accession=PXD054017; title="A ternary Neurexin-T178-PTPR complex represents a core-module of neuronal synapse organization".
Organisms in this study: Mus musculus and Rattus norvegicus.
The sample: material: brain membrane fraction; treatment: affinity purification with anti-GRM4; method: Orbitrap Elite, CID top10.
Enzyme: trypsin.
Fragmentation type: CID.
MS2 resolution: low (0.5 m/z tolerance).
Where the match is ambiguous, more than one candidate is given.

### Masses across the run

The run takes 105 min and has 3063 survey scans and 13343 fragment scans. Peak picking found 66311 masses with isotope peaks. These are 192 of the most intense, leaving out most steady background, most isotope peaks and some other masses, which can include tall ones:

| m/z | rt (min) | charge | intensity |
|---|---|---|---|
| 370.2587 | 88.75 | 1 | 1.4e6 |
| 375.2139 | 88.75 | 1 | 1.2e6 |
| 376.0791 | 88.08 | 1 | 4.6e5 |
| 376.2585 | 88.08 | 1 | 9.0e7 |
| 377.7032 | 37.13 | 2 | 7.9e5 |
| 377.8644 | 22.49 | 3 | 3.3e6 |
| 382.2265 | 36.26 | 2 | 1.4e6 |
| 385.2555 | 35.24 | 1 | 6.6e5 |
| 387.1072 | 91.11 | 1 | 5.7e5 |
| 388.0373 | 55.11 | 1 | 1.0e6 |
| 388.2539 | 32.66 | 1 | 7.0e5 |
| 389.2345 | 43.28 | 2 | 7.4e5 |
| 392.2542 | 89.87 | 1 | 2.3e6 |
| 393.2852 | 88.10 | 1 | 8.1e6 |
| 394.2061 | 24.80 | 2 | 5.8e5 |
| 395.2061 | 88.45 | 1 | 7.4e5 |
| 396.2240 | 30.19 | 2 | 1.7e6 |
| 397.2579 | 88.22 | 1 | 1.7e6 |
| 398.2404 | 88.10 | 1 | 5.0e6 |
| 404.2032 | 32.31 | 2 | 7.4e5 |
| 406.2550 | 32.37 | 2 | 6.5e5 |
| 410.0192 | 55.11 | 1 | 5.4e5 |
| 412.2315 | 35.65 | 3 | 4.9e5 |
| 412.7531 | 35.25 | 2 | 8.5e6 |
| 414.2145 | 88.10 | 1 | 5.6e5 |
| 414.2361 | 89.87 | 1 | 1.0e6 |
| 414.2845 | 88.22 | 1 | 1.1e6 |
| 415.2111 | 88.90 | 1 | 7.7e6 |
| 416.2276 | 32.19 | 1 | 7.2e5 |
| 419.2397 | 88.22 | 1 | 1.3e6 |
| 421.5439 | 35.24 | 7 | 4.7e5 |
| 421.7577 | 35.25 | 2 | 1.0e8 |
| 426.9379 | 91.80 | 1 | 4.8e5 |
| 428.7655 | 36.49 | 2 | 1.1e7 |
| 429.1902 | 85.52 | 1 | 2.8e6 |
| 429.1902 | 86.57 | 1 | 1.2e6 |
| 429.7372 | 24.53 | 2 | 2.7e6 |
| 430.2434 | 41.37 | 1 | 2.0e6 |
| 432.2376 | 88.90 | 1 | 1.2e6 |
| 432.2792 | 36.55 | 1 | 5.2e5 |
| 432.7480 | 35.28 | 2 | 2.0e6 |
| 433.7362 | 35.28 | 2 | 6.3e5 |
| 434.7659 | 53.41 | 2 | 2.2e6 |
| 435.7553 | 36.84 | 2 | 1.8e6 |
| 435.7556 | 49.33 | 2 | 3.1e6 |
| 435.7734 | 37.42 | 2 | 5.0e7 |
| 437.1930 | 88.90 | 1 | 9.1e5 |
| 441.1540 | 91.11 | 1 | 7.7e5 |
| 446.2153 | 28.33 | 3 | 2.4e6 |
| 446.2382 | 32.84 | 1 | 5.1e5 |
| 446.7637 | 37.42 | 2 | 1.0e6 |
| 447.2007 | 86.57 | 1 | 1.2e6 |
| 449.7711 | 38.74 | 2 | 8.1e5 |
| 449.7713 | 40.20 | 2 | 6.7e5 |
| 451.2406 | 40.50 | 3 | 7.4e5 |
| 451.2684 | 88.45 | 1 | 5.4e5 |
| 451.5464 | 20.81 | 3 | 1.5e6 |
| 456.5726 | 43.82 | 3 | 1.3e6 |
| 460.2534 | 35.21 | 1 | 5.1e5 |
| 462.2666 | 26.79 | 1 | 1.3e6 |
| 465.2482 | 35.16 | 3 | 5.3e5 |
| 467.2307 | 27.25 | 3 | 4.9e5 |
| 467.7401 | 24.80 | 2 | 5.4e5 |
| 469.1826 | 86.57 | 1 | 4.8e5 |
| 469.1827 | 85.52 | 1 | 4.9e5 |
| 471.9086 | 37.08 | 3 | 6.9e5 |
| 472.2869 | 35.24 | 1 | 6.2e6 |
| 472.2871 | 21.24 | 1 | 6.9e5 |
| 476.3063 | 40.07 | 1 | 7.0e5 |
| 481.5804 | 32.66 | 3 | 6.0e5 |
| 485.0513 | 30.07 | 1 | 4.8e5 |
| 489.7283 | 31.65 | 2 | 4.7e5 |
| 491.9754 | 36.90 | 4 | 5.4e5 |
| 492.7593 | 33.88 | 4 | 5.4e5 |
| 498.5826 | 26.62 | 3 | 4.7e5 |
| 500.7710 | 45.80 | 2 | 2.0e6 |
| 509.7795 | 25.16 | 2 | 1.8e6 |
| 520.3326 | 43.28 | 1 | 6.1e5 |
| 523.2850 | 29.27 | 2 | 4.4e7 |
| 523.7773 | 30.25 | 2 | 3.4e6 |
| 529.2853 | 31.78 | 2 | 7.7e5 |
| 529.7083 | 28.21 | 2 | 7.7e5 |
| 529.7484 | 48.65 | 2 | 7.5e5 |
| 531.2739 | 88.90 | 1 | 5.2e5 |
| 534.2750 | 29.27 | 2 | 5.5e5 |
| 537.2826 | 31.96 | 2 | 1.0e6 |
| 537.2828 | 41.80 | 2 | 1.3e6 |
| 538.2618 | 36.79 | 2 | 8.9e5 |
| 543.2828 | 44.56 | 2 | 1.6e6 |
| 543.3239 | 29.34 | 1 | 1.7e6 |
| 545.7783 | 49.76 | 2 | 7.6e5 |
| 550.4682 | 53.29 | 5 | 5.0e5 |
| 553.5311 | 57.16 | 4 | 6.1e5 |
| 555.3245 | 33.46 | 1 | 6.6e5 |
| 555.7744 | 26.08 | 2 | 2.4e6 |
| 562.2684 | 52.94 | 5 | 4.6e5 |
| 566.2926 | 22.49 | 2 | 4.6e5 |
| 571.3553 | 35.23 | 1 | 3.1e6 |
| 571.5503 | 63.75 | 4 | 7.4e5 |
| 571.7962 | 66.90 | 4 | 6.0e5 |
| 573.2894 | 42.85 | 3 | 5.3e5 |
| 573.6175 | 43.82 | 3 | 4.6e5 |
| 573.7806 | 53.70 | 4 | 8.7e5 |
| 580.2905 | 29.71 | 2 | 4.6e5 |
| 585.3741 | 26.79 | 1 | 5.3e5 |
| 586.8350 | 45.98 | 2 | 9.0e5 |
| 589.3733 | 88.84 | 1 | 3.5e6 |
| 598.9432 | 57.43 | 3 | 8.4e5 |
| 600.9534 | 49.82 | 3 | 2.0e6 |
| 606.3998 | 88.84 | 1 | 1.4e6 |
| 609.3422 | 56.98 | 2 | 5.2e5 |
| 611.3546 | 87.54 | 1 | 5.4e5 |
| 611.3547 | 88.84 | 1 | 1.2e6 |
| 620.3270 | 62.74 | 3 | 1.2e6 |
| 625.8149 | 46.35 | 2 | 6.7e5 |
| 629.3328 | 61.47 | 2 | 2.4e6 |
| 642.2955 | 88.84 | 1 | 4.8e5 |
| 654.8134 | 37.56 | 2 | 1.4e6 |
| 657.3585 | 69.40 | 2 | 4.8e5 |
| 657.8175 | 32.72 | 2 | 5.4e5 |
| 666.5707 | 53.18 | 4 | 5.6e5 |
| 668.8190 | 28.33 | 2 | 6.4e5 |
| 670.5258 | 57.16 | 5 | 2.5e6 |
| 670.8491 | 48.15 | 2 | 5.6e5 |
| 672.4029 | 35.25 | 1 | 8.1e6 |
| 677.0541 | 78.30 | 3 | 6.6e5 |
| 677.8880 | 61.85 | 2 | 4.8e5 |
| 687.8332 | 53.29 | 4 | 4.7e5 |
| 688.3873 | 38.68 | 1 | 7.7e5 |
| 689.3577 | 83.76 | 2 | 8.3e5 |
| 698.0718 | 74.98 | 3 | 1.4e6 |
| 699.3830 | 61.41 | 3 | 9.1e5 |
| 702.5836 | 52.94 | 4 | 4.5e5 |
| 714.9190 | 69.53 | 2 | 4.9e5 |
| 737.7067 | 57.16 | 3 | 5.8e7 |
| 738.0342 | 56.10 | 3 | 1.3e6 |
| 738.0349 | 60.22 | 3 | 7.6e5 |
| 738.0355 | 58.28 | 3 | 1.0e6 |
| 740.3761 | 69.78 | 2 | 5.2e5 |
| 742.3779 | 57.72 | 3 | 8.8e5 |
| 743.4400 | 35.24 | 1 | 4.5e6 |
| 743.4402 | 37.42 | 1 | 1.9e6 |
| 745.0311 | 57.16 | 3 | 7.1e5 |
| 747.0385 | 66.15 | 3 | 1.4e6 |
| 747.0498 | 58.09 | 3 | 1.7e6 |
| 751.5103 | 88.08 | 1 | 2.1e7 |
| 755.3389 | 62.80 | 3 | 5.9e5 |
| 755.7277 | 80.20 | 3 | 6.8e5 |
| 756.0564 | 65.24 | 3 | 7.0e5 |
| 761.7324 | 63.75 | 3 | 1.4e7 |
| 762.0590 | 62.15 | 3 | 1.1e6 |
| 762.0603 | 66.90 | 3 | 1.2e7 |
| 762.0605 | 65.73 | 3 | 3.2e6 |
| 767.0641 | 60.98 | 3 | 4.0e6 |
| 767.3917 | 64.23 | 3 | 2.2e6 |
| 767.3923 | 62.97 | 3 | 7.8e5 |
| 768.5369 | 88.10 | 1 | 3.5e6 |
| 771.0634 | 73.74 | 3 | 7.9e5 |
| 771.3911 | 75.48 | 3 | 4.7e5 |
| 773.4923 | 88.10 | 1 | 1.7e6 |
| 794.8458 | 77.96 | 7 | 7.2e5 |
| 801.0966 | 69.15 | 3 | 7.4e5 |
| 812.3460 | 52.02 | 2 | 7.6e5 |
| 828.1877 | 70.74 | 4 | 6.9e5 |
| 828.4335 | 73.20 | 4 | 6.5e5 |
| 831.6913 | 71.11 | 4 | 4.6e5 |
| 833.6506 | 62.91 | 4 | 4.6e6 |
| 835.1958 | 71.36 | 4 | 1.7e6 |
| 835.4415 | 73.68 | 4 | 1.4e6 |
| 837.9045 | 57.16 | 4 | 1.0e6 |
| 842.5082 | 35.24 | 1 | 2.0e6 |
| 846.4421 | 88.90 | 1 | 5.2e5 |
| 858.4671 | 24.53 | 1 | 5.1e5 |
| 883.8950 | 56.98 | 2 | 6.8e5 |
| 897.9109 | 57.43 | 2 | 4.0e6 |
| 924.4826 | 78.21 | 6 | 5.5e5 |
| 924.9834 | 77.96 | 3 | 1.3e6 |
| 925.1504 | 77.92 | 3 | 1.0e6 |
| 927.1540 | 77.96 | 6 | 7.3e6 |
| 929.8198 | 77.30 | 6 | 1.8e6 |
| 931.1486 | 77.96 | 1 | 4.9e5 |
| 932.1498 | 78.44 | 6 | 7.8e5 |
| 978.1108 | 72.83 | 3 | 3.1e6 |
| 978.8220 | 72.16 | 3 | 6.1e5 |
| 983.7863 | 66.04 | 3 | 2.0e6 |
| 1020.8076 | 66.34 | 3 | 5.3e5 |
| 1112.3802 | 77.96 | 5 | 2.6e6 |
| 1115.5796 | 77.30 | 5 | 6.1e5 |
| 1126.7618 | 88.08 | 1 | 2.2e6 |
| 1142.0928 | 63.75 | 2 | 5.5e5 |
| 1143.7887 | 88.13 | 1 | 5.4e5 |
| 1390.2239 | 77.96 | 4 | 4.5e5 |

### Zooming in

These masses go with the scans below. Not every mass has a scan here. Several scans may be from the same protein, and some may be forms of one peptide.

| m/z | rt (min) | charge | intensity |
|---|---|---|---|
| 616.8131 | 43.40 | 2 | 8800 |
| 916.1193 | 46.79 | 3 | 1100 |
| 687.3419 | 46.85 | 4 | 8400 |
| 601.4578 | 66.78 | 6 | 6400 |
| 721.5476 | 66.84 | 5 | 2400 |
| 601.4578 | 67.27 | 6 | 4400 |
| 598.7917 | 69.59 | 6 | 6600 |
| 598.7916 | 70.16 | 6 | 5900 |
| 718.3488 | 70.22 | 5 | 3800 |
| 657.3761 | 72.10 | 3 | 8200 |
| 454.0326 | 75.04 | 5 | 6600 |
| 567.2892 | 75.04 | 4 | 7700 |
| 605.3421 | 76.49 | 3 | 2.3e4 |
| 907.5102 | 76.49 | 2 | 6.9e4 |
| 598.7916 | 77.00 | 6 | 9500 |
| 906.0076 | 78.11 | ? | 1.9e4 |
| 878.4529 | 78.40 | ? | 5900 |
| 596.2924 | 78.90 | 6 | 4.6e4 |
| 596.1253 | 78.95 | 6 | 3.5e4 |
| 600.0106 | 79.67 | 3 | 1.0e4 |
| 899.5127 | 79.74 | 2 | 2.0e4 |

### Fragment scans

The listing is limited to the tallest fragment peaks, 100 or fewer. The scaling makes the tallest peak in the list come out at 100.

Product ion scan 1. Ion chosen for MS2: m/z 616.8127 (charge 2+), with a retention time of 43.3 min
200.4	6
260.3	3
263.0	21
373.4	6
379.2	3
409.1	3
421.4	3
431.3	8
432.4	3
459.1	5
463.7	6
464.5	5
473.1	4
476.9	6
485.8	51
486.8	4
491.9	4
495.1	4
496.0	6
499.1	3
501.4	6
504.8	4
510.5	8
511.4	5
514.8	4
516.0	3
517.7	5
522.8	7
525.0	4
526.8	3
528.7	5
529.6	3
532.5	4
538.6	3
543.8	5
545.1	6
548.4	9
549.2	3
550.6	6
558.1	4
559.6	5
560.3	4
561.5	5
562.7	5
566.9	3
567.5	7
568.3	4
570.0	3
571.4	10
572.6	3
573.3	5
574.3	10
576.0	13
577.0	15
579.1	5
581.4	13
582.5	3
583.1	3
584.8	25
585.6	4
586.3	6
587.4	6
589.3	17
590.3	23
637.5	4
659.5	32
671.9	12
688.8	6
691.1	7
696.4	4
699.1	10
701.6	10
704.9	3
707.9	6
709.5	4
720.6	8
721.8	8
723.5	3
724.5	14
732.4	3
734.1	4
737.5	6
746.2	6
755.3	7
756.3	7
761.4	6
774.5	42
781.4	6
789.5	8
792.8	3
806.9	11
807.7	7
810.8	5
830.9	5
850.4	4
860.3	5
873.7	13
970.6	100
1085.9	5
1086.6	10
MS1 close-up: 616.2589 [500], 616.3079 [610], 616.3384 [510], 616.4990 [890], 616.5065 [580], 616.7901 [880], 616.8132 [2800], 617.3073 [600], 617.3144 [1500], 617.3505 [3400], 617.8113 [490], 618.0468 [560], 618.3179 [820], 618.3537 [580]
Rank 1: M(ox)DPVDGTQLLK, probability 0.99
Ion assignments: 970.6 y9; 485.8 y9^2; 774.5 y7; 659.5 y6; 263.0 b2; 873.7 y8; 574.3 b5; 1086.6 b10; 431.3 a4; 373.4 y3; 501.4 y4; 860.3 b8; 260.3 y2; 732.4 b7

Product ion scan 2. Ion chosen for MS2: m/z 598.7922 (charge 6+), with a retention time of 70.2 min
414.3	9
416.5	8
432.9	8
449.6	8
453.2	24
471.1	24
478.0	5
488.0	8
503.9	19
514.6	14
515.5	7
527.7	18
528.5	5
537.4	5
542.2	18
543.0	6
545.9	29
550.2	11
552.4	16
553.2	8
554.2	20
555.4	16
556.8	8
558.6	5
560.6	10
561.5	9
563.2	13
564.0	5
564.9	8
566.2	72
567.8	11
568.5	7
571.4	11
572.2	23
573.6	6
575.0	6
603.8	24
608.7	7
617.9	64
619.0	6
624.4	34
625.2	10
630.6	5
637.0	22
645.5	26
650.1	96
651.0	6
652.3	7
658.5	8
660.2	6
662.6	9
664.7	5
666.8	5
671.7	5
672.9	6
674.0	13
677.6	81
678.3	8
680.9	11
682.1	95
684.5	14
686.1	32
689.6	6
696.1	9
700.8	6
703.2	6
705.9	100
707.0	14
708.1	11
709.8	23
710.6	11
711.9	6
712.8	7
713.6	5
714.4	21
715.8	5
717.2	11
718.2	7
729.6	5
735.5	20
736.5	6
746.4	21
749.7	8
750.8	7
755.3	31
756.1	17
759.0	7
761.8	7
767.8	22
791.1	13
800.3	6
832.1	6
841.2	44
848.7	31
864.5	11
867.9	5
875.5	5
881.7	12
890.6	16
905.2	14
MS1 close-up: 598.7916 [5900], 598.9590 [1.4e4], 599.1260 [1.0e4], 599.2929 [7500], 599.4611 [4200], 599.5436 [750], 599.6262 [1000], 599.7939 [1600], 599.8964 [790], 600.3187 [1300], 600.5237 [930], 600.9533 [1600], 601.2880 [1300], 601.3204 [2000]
Rank 1: IGQDSAYEQEGKVQFVIDAVYAM(ox)GHALHAMHR, probability 0.85; or IGQDSAYEQEGKVQFVIDAVYAMGHALHAM(ox)HR, probability 0.15
Ion assignments (best match): 705.9 y12^2; 841.2 b15^2; 624.4 y11^2; 686.1 y18^3; 848.7 y15^2; 572.2 b6; 554.2 b6-18; 890.6 b16^2; 905.2 y16^2; 414.3 b4

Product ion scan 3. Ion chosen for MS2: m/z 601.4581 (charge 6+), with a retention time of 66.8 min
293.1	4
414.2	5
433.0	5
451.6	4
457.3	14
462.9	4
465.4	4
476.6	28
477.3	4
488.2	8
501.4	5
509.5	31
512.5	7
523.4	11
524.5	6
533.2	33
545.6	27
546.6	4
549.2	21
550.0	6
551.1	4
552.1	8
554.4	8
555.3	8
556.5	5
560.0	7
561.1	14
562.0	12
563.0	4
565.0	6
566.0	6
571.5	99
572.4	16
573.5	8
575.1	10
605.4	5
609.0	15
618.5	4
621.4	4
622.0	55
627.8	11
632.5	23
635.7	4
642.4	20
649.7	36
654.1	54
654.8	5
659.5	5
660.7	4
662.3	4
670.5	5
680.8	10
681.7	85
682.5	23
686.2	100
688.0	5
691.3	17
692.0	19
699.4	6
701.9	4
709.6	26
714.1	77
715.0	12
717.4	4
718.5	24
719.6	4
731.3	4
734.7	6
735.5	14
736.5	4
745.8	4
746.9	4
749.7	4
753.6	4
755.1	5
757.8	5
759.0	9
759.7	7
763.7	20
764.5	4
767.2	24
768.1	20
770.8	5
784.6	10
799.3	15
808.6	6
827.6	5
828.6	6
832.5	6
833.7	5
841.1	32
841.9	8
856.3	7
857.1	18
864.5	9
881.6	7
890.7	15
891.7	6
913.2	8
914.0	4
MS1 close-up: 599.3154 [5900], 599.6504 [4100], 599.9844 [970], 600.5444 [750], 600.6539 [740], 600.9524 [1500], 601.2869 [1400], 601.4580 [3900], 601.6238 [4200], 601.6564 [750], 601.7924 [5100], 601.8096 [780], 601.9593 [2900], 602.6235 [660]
Relative to scan 2, this peptide measures about 16.00 Da heavier. The peaks in common include that scan's b4, b15^2 and b16^2. Shifted by that mass, divided by the ion's charge: scan 2's y11^2 to 632.5, y12^2 to 714.1, y18^3 to 691.3.
Rank 1: IGQDSAYEQEGKVQFVIDAVYAM(ox)GHALHAM(ox)HR, probability 0.98
Ion assignments: 714.1 y12^2; 654.1 b12^2; 841.1 b15^2; 632.5 y11^2; 691.3 y18^3; 890.7 b16^2; 735.5 b7; 523.4 y9^2; 864.5 b8; 414.2 b4; 736.5 b7 M+1

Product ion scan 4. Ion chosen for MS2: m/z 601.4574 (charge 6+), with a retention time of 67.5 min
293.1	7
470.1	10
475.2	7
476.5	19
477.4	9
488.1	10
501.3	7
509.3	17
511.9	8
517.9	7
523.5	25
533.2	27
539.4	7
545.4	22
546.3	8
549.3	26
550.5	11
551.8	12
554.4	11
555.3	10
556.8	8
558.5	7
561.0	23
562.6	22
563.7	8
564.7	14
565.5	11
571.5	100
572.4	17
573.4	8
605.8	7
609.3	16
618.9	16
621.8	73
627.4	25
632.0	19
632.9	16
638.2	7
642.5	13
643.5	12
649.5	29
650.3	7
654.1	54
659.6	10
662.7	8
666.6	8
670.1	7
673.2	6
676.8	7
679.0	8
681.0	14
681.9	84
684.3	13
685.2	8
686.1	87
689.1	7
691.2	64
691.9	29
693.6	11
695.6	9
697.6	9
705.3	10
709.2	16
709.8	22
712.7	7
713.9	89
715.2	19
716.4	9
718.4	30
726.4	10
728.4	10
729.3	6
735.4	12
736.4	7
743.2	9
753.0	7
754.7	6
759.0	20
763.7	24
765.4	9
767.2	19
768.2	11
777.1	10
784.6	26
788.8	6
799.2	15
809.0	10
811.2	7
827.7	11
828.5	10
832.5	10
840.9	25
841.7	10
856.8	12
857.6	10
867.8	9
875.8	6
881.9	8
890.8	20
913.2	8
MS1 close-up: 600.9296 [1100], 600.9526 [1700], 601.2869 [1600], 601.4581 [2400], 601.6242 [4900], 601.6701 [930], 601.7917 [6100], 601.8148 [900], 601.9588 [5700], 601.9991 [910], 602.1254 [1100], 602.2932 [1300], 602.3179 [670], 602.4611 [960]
Same precursor as scan 3. Recurring here: that scan's b7, b12^2, y12^2 and y18^3.
Rank 1: IGQDSAYEQEGKVQFVIDAVYAM(ox)GHALHAM(ox)HR, probability 0.90
Ion assignments: 713.9 y12^2; 691.2 y18^3; 654.1 b12^2; 718.4 b7-17; 735.4 b7; 913.2 y16^2; 501.3 b5

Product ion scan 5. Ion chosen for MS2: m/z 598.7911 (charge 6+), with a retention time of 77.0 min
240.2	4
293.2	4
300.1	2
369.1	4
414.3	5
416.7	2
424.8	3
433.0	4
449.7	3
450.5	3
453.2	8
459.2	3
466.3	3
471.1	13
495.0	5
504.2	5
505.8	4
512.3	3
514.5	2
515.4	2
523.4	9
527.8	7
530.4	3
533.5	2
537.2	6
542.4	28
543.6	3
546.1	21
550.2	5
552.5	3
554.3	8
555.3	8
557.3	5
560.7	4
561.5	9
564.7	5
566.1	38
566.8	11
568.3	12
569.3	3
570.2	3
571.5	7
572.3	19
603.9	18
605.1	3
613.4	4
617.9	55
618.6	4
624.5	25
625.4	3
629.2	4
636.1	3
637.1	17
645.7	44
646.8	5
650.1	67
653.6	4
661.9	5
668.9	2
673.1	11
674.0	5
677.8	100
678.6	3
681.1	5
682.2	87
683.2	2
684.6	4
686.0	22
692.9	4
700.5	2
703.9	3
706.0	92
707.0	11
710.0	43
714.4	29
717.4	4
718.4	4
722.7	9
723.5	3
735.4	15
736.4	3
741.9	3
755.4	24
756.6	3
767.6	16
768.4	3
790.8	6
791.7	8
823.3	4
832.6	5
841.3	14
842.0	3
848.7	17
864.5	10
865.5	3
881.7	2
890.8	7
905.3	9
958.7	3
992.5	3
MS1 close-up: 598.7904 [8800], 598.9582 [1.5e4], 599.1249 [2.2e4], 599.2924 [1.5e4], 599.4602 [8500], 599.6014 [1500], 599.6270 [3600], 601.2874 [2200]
The same precursor as scan 2, but 7 min later. A modification may sit on another residue here, which would move the fragments between the two sites. Shared peaks include scan 2's b4, b6, b15^2, y11^2, y12^2, y16^2 and y18^3.
Rank 1: IGQDSAYEQEGKVQFVIDAVYAMGHALHAM(ox)HR, probability 0.80; or IGQDSAYEQEGKVQFVIDAVYAM(ox)GHALHAMHR, probability 0.20
Ion assignments (best match): 706.0 y12^2; 624.5 y11^2; 755.4 y13^2 or y20-18^3; 686.0 y18^3; 572.3 b6; 603.9 y16^3; 767.6 b14^2; 735.4 b7; 841.3 b15^2; 864.5 b8; 523.4 y9^2; 561.5 b10^2; 905.3 y16^2; 554.3 b6-18; 414.3 b4; 865.5 b8 M+1; 530.4 y4; 736.4 b7 M+1; 992.5 b9; 459.2 y3

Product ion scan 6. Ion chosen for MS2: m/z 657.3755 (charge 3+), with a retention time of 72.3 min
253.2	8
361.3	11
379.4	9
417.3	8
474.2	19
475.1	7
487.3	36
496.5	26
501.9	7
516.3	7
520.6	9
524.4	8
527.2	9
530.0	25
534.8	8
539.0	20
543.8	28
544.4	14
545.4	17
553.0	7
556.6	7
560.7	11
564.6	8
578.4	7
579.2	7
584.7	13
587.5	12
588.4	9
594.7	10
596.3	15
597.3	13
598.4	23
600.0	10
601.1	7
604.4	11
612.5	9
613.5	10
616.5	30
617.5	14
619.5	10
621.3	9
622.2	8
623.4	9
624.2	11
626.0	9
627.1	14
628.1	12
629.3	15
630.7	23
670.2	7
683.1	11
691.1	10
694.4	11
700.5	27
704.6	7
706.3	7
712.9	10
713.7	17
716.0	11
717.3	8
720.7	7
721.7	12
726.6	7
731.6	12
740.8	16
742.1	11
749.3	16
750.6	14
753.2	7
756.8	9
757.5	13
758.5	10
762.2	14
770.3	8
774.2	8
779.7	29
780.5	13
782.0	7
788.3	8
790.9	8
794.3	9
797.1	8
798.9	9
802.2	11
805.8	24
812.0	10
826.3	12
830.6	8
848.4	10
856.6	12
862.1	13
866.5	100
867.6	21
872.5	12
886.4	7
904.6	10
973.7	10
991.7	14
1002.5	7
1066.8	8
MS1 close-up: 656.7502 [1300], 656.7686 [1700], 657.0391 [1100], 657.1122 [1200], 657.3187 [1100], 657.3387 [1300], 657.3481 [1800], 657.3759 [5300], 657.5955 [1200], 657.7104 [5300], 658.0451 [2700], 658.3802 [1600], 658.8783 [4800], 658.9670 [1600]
Rank 1: RIFLGLGM(ox)SISYAALLTK, probability 0.99
Ion assignments: 866.5 y8; 487.3 b9-18^2; 616.5 y6; 779.7 y7; 700.5 b6; 496.5 b9^2; 805.8 b15^2; 598.4 y6-18 or y11-18^2; 867.6 y8 M+1; 713.7 b13^2; 545.4 y5; 596.3 b11^2; 617.5 y6 M+1; 991.7 b9; 780.5 y7 M+1; 862.1 b16^2; 757.5 b7; 587.5 b5 or b11-18^2; 361.3 y3; 904.6 b8; 379.4 b7^2; 417.3 b3; 1066.8 y10; 253.2 b2-17; 704.6 b13-18^2; 553.0 b10^2

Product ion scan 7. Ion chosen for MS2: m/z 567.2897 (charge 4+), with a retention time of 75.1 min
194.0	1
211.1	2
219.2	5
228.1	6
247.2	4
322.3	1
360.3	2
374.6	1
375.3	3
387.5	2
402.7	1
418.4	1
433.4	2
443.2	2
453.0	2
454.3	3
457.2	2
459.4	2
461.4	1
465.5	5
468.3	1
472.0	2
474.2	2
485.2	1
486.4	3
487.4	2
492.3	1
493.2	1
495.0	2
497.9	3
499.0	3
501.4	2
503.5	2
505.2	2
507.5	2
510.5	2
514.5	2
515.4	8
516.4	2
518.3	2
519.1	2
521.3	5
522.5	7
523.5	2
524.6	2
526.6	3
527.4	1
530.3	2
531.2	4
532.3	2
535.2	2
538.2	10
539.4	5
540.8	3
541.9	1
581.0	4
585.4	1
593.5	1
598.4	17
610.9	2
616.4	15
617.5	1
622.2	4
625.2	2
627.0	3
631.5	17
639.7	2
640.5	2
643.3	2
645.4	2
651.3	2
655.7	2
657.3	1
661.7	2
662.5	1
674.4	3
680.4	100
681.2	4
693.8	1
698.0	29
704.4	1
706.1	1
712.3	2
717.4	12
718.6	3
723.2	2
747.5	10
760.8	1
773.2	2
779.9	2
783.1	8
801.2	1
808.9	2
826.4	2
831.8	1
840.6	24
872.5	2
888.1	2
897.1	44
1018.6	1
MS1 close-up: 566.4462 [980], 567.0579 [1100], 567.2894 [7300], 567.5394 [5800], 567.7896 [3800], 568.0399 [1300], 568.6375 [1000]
Rank 1: VQFVIDAVYAMGHALHAMHR, probability 0.99
Ion assignments: 680.4 y18^3; 897.1 y16^2; 698.0 y12^2; 840.6 y15^2; 598.4 y16^3; 631.5 y17^3; 616.4 y11^2; 717.4 y19-18^3 or y19-17^3; 747.5 y13^2; 783.1 y14^2; 515.4 y9^2; 228.1 b2; 581.0 y10^2; 375.3 b3; 211.1 b2-17; 651.3 y5; 514.5 y4; 443.2 y3

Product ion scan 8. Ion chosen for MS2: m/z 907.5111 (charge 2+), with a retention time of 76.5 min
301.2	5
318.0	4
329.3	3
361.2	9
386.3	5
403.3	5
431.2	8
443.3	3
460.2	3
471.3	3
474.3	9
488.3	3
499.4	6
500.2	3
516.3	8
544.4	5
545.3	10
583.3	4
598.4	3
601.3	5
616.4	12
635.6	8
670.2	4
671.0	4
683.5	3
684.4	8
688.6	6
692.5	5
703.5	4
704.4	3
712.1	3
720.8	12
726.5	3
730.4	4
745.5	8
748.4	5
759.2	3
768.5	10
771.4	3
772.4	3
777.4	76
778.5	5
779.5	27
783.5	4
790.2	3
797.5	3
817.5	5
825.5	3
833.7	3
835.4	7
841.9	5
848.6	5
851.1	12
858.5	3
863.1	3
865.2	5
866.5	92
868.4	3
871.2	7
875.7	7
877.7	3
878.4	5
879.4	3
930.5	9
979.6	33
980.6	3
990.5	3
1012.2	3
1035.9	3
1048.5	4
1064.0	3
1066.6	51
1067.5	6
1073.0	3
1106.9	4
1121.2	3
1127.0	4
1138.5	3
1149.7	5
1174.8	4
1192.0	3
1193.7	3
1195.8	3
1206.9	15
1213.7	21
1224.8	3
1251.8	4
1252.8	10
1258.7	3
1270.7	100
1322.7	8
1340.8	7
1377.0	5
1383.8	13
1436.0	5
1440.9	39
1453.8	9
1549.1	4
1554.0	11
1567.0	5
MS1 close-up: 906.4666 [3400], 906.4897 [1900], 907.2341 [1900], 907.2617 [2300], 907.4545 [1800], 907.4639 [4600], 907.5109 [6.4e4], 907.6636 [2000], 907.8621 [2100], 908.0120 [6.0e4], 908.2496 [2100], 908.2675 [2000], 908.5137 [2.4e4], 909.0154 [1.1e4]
Compared with scan 6, the neutral mass is about 156.10 Da lighter. Recurring here: that scan's y3, y5, y6, y7, y8 and y10. Moved by the same mass: that scan's b6 to 544.4 (b5 here), b7 to 601.3 (b6 here), b8 to 748.4 (b7 here), b9 to 835.4 (b8 here).
Rank 1: IFLGLGM(ox)SISYAALLTK, probability 0.99
Ion assignments: 1270.7 y12; 866.5 y8; 777.4 y15^2; 1066.6 y10; 1440.9 y14; 979.6 y9; 779.5 y7; 1213.7 y11; 1383.8 y13; 851.1 y16^2; 616.4 y6; 720.8 y14^2; 1554.0 y15; 768.5 y15-18^2; 545.3 y5; 1453.8 b14; 930.5 b9-18; 474.3 y4; 361.2 y3; 516.3 a5; 431.2 b4; 1322.7 b13-18; 1340.8 b13; 835.4 b8; 1067.5 y10 M+1; 403.3 a4; 748.4 b7; 817.5 b8-18; 1567.0 b15; 544.4 b5; 601.3 b6; 730.4 b7-18; 980.6 y9 M+1

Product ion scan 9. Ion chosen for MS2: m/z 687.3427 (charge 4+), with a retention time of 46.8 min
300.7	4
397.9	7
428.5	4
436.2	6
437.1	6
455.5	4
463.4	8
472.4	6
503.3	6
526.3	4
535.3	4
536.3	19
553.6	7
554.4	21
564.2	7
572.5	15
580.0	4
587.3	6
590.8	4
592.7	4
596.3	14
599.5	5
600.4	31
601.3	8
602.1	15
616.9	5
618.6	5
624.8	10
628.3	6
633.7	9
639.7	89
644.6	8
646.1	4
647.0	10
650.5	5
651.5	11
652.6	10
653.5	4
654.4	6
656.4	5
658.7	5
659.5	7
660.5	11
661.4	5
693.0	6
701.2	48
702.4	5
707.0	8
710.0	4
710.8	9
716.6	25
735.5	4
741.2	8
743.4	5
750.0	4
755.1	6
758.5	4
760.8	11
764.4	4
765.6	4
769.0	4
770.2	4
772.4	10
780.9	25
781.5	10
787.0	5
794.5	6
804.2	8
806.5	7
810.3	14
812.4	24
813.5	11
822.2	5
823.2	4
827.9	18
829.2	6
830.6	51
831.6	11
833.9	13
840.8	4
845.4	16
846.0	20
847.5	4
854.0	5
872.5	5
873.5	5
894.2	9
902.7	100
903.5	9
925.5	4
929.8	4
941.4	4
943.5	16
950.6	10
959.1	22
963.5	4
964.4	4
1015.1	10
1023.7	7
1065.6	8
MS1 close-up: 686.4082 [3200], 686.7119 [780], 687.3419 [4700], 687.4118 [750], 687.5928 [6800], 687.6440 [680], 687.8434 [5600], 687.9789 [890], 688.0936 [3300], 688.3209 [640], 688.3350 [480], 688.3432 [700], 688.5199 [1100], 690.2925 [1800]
Rank 1: GNFRPNGEAKSELC(cam)ENLETPALATK, probability 0.99
Ion assignments: 902.7 y16^2 or b16^2; 639.7 b17^3; 830.6 y8; 701.2 b13^2 or y7; 600.4 y6; 780.9 b14^2; 716.6 b19^3; 812.4 y8-18; 959.1 b17^2; 554.4 b5-18; 536.3 b10^2; 943.5 y9 or b9; 845.4 b15^2; 572.5 b5; 602.1 y16^3 or b16^3; 810.3 y22^3 or b22^3; 833.9 b23^3; 813.5 y8-18 M+1; 831.6 y8 M+1; 601.3 y6 M+1; 503.3 y5; 872.5 b8; 743.4 b7

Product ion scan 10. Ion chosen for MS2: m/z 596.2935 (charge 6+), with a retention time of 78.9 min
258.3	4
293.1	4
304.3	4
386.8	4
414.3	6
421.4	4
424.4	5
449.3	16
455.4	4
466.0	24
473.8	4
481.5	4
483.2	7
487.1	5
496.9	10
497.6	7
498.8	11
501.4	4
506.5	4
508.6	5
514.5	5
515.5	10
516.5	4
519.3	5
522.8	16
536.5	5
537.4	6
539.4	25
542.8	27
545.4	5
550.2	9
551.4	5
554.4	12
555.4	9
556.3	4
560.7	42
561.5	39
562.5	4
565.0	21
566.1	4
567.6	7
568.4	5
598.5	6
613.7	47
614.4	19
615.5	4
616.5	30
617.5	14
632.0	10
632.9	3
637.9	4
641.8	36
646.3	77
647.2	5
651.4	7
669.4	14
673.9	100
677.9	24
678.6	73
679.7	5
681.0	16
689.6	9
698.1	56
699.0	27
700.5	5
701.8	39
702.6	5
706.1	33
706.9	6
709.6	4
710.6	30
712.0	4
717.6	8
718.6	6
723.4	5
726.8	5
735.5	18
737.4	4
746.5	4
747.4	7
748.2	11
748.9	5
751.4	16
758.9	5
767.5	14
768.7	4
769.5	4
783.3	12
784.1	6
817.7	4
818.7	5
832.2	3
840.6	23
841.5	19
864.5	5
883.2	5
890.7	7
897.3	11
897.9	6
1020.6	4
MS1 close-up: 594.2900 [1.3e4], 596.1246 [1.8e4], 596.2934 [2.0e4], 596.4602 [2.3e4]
Rank 1: IGQDSAYEQEGKVQFVIDAVYAMGHALHAMHR picked at isotope +1, probability 0.98
Ion assignments: 698.1 y12^2; 561.5 b10^2; 616.5 y11^2; 735.5 b7; 767.5 b14^2; 554.4 b6-18; 897.3 y16^2; 515.5 y9^2; 651.4 y5; 414.3 b4; 501.4 b5

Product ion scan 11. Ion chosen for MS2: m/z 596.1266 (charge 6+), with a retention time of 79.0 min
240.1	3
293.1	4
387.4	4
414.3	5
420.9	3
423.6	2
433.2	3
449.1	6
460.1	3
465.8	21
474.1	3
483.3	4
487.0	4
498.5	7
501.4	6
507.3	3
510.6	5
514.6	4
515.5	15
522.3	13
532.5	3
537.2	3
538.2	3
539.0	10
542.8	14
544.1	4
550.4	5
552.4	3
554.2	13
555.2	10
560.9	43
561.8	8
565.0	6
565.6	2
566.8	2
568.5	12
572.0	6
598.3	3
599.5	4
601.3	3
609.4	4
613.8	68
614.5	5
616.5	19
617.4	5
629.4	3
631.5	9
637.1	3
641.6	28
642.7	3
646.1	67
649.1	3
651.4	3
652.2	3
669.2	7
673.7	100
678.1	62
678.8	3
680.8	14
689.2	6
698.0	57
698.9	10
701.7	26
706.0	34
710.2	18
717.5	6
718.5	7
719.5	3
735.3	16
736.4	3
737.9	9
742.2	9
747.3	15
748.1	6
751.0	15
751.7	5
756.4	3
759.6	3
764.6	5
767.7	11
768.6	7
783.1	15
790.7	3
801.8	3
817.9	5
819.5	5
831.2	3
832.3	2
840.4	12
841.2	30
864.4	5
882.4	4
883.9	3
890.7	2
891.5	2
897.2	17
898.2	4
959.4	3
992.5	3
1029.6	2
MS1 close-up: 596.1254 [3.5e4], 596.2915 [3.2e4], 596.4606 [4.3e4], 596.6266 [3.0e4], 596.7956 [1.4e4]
Against scan 2, the neutral mass is about 15.99 Da lighter. Shared peaks include that scan's b4 and b15^2. Moved by the same mass, divided by the ion's charge: scan 2's y11^2 to 616.5, y12^2 to 698.0, y15^2 to 840.4, y16^2 to 897.2.
Rank 1: IGQDSAYEQEGKVQFVIDAVYAMGHALHAMHR, probability 0.99
Ion assignments: 698.0 y12^2; 841.2 b15^2; 616.5 y11^2; 897.2 y16^2; 735.3 b7; 515.5 y9^2; 783.1 y14^2; 747.3 y6-17 or y13^2; 554.2 b6-18; 840.4 y15^2; 767.7 b14^2; 631.5 y17^3; 501.4 b5; 864.4 b8; 414.3 b4; 992.5 b9; 651.4 y5; 736.4 b7 M+1; 1029.6 y9

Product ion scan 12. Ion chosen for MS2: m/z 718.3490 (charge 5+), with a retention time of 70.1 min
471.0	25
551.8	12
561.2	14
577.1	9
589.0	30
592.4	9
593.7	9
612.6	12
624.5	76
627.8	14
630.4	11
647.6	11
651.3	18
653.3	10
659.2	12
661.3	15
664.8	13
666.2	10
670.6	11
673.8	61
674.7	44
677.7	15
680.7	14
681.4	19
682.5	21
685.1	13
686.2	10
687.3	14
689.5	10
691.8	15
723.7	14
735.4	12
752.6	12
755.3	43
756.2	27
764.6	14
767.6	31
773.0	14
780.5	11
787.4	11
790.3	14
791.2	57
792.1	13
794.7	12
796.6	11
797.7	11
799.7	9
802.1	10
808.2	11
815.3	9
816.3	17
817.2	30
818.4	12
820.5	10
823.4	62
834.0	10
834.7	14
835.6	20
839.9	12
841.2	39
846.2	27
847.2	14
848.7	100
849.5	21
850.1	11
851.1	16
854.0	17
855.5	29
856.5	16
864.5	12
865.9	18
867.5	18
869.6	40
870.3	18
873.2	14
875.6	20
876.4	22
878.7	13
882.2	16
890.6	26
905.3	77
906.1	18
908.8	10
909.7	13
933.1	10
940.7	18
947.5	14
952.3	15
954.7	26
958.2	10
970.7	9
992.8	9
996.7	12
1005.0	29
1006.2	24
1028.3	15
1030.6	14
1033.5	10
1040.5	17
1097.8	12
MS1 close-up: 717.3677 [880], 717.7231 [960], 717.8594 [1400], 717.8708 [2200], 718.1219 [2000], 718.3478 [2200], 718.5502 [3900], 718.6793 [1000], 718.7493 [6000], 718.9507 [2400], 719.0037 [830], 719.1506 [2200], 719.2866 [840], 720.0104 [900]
The same neutral mass as scan 2, at another charge and at about the same time. The peaks in common include scan 2's b15^2, b16^2, y11^2, y15^2 and y16^2.
Rank 1: IGQDSAYEQEGKVQFVIDAVYAM(ox)GHALHAMHR, probability 0.80; or IGQDSAYEQEGKVQFVIDAVYAMGHALHAM(ox)HR, probability 0.15
Ion assignments (best match): 848.7 y15^2; 905.3 y16^2; 624.5 y11^2; 823.4 y22^3; 791.2 y14^2; 755.3 y13^2; 841.2 b15^2; 767.6 b14^2; 890.6 b16^2; 954.7 y17^2; 835.6 y7; 651.3 y5; 1028.3 y18^2; 864.5 b8; 735.4 b7

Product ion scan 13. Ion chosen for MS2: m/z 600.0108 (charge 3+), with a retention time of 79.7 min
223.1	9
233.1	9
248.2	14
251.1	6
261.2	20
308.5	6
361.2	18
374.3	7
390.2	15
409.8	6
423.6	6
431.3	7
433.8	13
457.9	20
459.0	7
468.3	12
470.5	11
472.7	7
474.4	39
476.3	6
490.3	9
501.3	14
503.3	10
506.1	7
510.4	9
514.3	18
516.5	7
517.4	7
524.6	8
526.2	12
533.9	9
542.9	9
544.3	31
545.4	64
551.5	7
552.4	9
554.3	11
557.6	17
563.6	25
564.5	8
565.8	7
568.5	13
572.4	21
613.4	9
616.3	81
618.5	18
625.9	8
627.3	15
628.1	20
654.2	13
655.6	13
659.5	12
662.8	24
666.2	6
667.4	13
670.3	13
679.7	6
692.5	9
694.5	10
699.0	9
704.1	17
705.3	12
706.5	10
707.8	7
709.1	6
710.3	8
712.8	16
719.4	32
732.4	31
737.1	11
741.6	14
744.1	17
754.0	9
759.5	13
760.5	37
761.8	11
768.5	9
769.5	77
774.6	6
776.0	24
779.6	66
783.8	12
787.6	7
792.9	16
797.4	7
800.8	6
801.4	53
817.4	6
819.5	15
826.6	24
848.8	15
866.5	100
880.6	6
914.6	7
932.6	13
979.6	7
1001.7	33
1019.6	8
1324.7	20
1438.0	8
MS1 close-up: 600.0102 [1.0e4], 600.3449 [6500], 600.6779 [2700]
Relative to scan 8, this peptide measures about 16.00 Da lighter. The peaks in common include that scan's b5, y3, y4, y5, y6, y7, y8 and y9. Moved by the same mass, divided by the ion's charge: scan 8's b7 to 732.4, b8 to 819.5, b13 to 1324.7, b14 to 1438.0, y14^2 to 712.8.
Rank 1: IFLGLGMSISYAALLTK, probability 0.99
Ion assignments: 866.5 y8; 616.3 y6; 769.5 y15^2; 779.6 y7; 545.4 y5; 801.4 b8-18; 474.4 y4; 760.5 y15-18^2; 719.4 b14^2; 732.4 b7; 544.3 b5; 776.0 b15^2; 826.6 b16^2; 662.8 b13^2; 457.9 b9-18^2; 1324.7 b13; 628.1 y12^2; 261.2 b2; 618.5 b12-18^2; 361.2 y3; 712.8 y14^2; 390.2 y7^2; 819.5 b8; 627.3 b12^2; 501.3 b10-18^2; 248.2 y2; 433.8 y8^2; 932.6 b9; 233.1 a2; 533.9 y10^2; 490.3 y9^2; 510.4 b10^2; 1019.6 b10; 1438.0 b14; 979.6 y9; 374.3 b3; 431.3 b4; 817.4 b16-18^2

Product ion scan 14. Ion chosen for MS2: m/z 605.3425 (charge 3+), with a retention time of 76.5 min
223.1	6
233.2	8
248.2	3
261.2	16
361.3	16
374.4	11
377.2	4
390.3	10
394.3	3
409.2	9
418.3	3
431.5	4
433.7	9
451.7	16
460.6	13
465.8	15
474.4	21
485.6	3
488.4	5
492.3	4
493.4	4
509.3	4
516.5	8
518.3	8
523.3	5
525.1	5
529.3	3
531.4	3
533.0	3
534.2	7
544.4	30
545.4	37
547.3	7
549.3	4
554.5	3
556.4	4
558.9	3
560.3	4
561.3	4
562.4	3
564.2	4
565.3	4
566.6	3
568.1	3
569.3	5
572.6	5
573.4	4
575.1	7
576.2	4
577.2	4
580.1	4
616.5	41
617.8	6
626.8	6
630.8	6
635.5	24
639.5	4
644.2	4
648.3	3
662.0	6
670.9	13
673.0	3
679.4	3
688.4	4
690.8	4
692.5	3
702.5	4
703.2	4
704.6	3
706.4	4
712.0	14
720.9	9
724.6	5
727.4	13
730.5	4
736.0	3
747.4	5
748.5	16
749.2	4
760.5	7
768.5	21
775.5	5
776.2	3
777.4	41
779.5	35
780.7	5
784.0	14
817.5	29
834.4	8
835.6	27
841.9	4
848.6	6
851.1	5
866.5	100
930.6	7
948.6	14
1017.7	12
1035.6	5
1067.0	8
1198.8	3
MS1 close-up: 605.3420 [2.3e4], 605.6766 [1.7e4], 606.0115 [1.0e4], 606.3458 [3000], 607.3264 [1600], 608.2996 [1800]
The same neutral mass as scan 8, in a different charge state and at about the same time. Recurring here: scan 8's y4, y5, y6, y7, y8, y14^2, y15^2 and y16^2.
Rank 1: IFLGLGM(ox)SISYAALLTK, probability 0.99
Ion assignments: 866.5 y8; 616.5 y6; 777.4 y15^2; 545.4 y5; 779.5 y7; 544.4 b5; 817.5 b8-18; 835.6 b8; 635.5 b12^2; 768.5 y15-18^2; 474.4 y4; 748.5 b7; 361.3 y3; 261.2 b2; 465.8 b9-18^2; 948.6 b9; 784.0 b15^2; 712.0 y14-18^2; 727.4 b14^2; 670.9 b13^2; 1017.7 b10-18; 374.4 b3; 390.3 y7^2; 720.9 y14^2; 433.7 y8^2; 409.2 b8-18^2; 233.2 a2; 930.6 b9-18; 1035.6 b10; 851.1 y16^2; 431.5 b4; 248.2 y2; 1198.8 b11; 692.5 y13^2

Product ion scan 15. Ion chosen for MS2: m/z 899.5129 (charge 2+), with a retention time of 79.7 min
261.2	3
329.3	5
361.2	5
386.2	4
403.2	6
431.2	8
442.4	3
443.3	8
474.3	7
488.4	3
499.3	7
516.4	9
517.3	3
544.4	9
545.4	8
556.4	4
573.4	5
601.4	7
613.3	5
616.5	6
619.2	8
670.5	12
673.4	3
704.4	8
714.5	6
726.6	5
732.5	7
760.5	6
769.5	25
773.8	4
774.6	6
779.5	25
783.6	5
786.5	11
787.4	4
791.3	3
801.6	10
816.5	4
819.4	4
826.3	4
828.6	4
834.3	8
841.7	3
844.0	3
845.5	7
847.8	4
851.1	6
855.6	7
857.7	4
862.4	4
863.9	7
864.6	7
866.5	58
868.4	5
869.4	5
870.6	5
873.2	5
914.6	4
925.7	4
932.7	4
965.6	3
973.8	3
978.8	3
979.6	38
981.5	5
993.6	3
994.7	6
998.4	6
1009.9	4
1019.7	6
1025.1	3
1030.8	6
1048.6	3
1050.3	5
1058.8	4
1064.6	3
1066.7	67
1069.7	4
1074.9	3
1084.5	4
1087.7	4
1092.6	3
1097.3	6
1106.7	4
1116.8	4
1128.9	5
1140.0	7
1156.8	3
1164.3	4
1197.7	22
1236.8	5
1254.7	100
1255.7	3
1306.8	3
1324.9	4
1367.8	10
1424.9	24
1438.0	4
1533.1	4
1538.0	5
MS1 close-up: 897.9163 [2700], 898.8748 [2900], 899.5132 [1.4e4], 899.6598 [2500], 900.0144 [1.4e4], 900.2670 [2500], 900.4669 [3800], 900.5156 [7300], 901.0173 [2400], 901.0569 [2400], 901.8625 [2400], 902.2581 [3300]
The same neutral mass as scan 13, in a different charge state and at about the same time. Recurring here: scan 13's b9, b10, y4, y6, y7, y8, y9 and y15^2.
Rank 1: IFLGLGMSISYAALLTK, probability 0.99
Ion assignments: 1254.7 y12; 1066.7 y10; 866.5 y8; 979.6 y9; 769.5 y15^2; 779.5 y7; 1424.9 y14; 1197.7 y11; 801.6 b8-18; 1367.8 y13; 516.4 a5; 544.4 b5; 431.2 b4; 704.4 a7; 601.4 b6; 732.5 b7; 474.3 y4; 616.5 y6; 1019.7 b10; 714.5 b7-18; 1538.0 y15; 573.4 a6; 914.6 b9-18; 932.7 b9; 819.4 b8; 261.2 b2; 1048.6 y10-18; 1255.7 y12 M+1

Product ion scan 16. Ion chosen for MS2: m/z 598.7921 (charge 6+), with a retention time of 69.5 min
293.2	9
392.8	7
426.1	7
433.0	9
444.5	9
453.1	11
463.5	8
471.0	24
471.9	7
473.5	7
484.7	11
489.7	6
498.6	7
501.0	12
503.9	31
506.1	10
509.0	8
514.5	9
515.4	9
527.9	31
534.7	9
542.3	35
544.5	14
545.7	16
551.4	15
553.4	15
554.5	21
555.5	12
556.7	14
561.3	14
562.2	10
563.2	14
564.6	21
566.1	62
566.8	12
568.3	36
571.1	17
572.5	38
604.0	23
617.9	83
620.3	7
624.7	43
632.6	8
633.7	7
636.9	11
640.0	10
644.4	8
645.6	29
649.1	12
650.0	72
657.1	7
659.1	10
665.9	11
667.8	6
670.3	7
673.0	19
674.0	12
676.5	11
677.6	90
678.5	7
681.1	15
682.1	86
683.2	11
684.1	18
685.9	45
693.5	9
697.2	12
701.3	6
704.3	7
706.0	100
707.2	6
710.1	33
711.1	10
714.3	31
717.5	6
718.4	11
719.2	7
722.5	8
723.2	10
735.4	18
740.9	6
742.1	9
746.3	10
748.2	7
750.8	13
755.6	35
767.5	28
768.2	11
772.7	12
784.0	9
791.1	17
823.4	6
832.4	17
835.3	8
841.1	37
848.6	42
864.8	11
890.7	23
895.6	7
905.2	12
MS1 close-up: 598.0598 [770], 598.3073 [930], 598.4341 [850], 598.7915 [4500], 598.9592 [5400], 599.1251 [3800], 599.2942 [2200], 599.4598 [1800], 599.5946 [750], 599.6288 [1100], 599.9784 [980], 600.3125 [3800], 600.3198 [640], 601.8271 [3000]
The same precursor as scan 2. The peaks in common include scan 2's b15^2, b16^2, y12^2, y15^2, y16^2 and y18^3.
Rank 1: IGQDSAYEQEGKVQFVIDAVYAM(ox)GHALHAMHR, probability 0.80; or IGQDSAYEQEGKVQFVIDAVYAMGHALHAM(ox)HR, probability 0.20
Ion assignments (best match): 706.0 y12^2; 685.9 y18^3; 848.6 y15^2; 841.1 b15^2; 767.5 b14^2; 890.7 b16^2; 735.4 b7; 905.2 y16^2; 835.3 y7

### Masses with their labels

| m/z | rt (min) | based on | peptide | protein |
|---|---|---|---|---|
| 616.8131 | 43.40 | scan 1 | M(ox)DPVDGTQLLK | Grm4 |
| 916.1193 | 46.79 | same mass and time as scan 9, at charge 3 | GNFRPNGEAKSELC(cam)ENLETPALATK | Grm4 |
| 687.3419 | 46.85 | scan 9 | GNFRPNGEAKSELC(cam)ENLETPALATK | Grm4 |
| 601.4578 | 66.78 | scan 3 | IGQDSAYEQEGKVQFVIDAVYAM(ox)GHALHAM(ox)HR | Grm4 |
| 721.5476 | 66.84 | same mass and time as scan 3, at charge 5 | IGQDSAYEQEGKVQFVIDAVYAM(ox)GHALHAM(ox)HR | Grm4 |
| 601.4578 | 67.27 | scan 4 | IGQDSAYEQEGKVQFVIDAVYAM(ox)GHALHAM(ox)HR | Grm4 |
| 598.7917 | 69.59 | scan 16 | IGQDSAYEQEGKVQFVIDAVYAM(ox)GHALHAMHR (site uncertain) | Grm4 |
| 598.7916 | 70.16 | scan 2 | IGQDSAYEQEGKVQFVIDAVYAM(ox)GHALHAMHR (site uncertain) | Grm4 |
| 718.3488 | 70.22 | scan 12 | IGQDSAYEQEGKVQFVIDAVYAM(ox)GHALHAMHR (site uncertain) | Grm4 |
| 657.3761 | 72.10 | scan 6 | RIFLGLGM(ox)SISYAALLTK | Grm4 |
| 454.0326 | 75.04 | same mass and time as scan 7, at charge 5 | VQFVIDAVYAMGHALHAMHR | Grm4 |
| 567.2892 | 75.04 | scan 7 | VQFVIDAVYAMGHALHAMHR | Grm4 |
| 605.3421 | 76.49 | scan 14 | IFLGLGM(ox)SISYAALLTK | Grm4 |
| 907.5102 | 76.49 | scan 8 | IFLGLGM(ox)SISYAALLTK | Grm4 |
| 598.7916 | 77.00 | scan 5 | IGQDSAYEQEGKVQFVIDAVYAMGHALHAM(ox)HR (site uncertain) | Grm4 |
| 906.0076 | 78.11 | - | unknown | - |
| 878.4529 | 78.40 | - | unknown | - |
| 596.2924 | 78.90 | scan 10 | IGQDSAYEQEGKVQFVIDAVYAMGHALHAMHR picked at isotope +1 | Grm4 |
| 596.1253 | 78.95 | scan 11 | IGQDSAYEQEGKVQFVIDAVYAMGHALHAMHR | Grm4 |
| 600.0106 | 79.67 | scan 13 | IFLGLGMSISYAALLTK | Grm4 |
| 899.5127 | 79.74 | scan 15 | IFLGLGMSISYAALLTK | Grm4 |

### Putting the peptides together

- Scans 1, 2, 3, 4, 5, 6, 7, 8, 9, 10, 11, 12, 13, 14, 15 and 16: 6 peptides of Metabotropic glutamate receptor 4 (Grm4, P31423, Rattus norvegicus). These scans cover residues 394-425, 438-448, 656-673 and 877-901 of its 912 residues.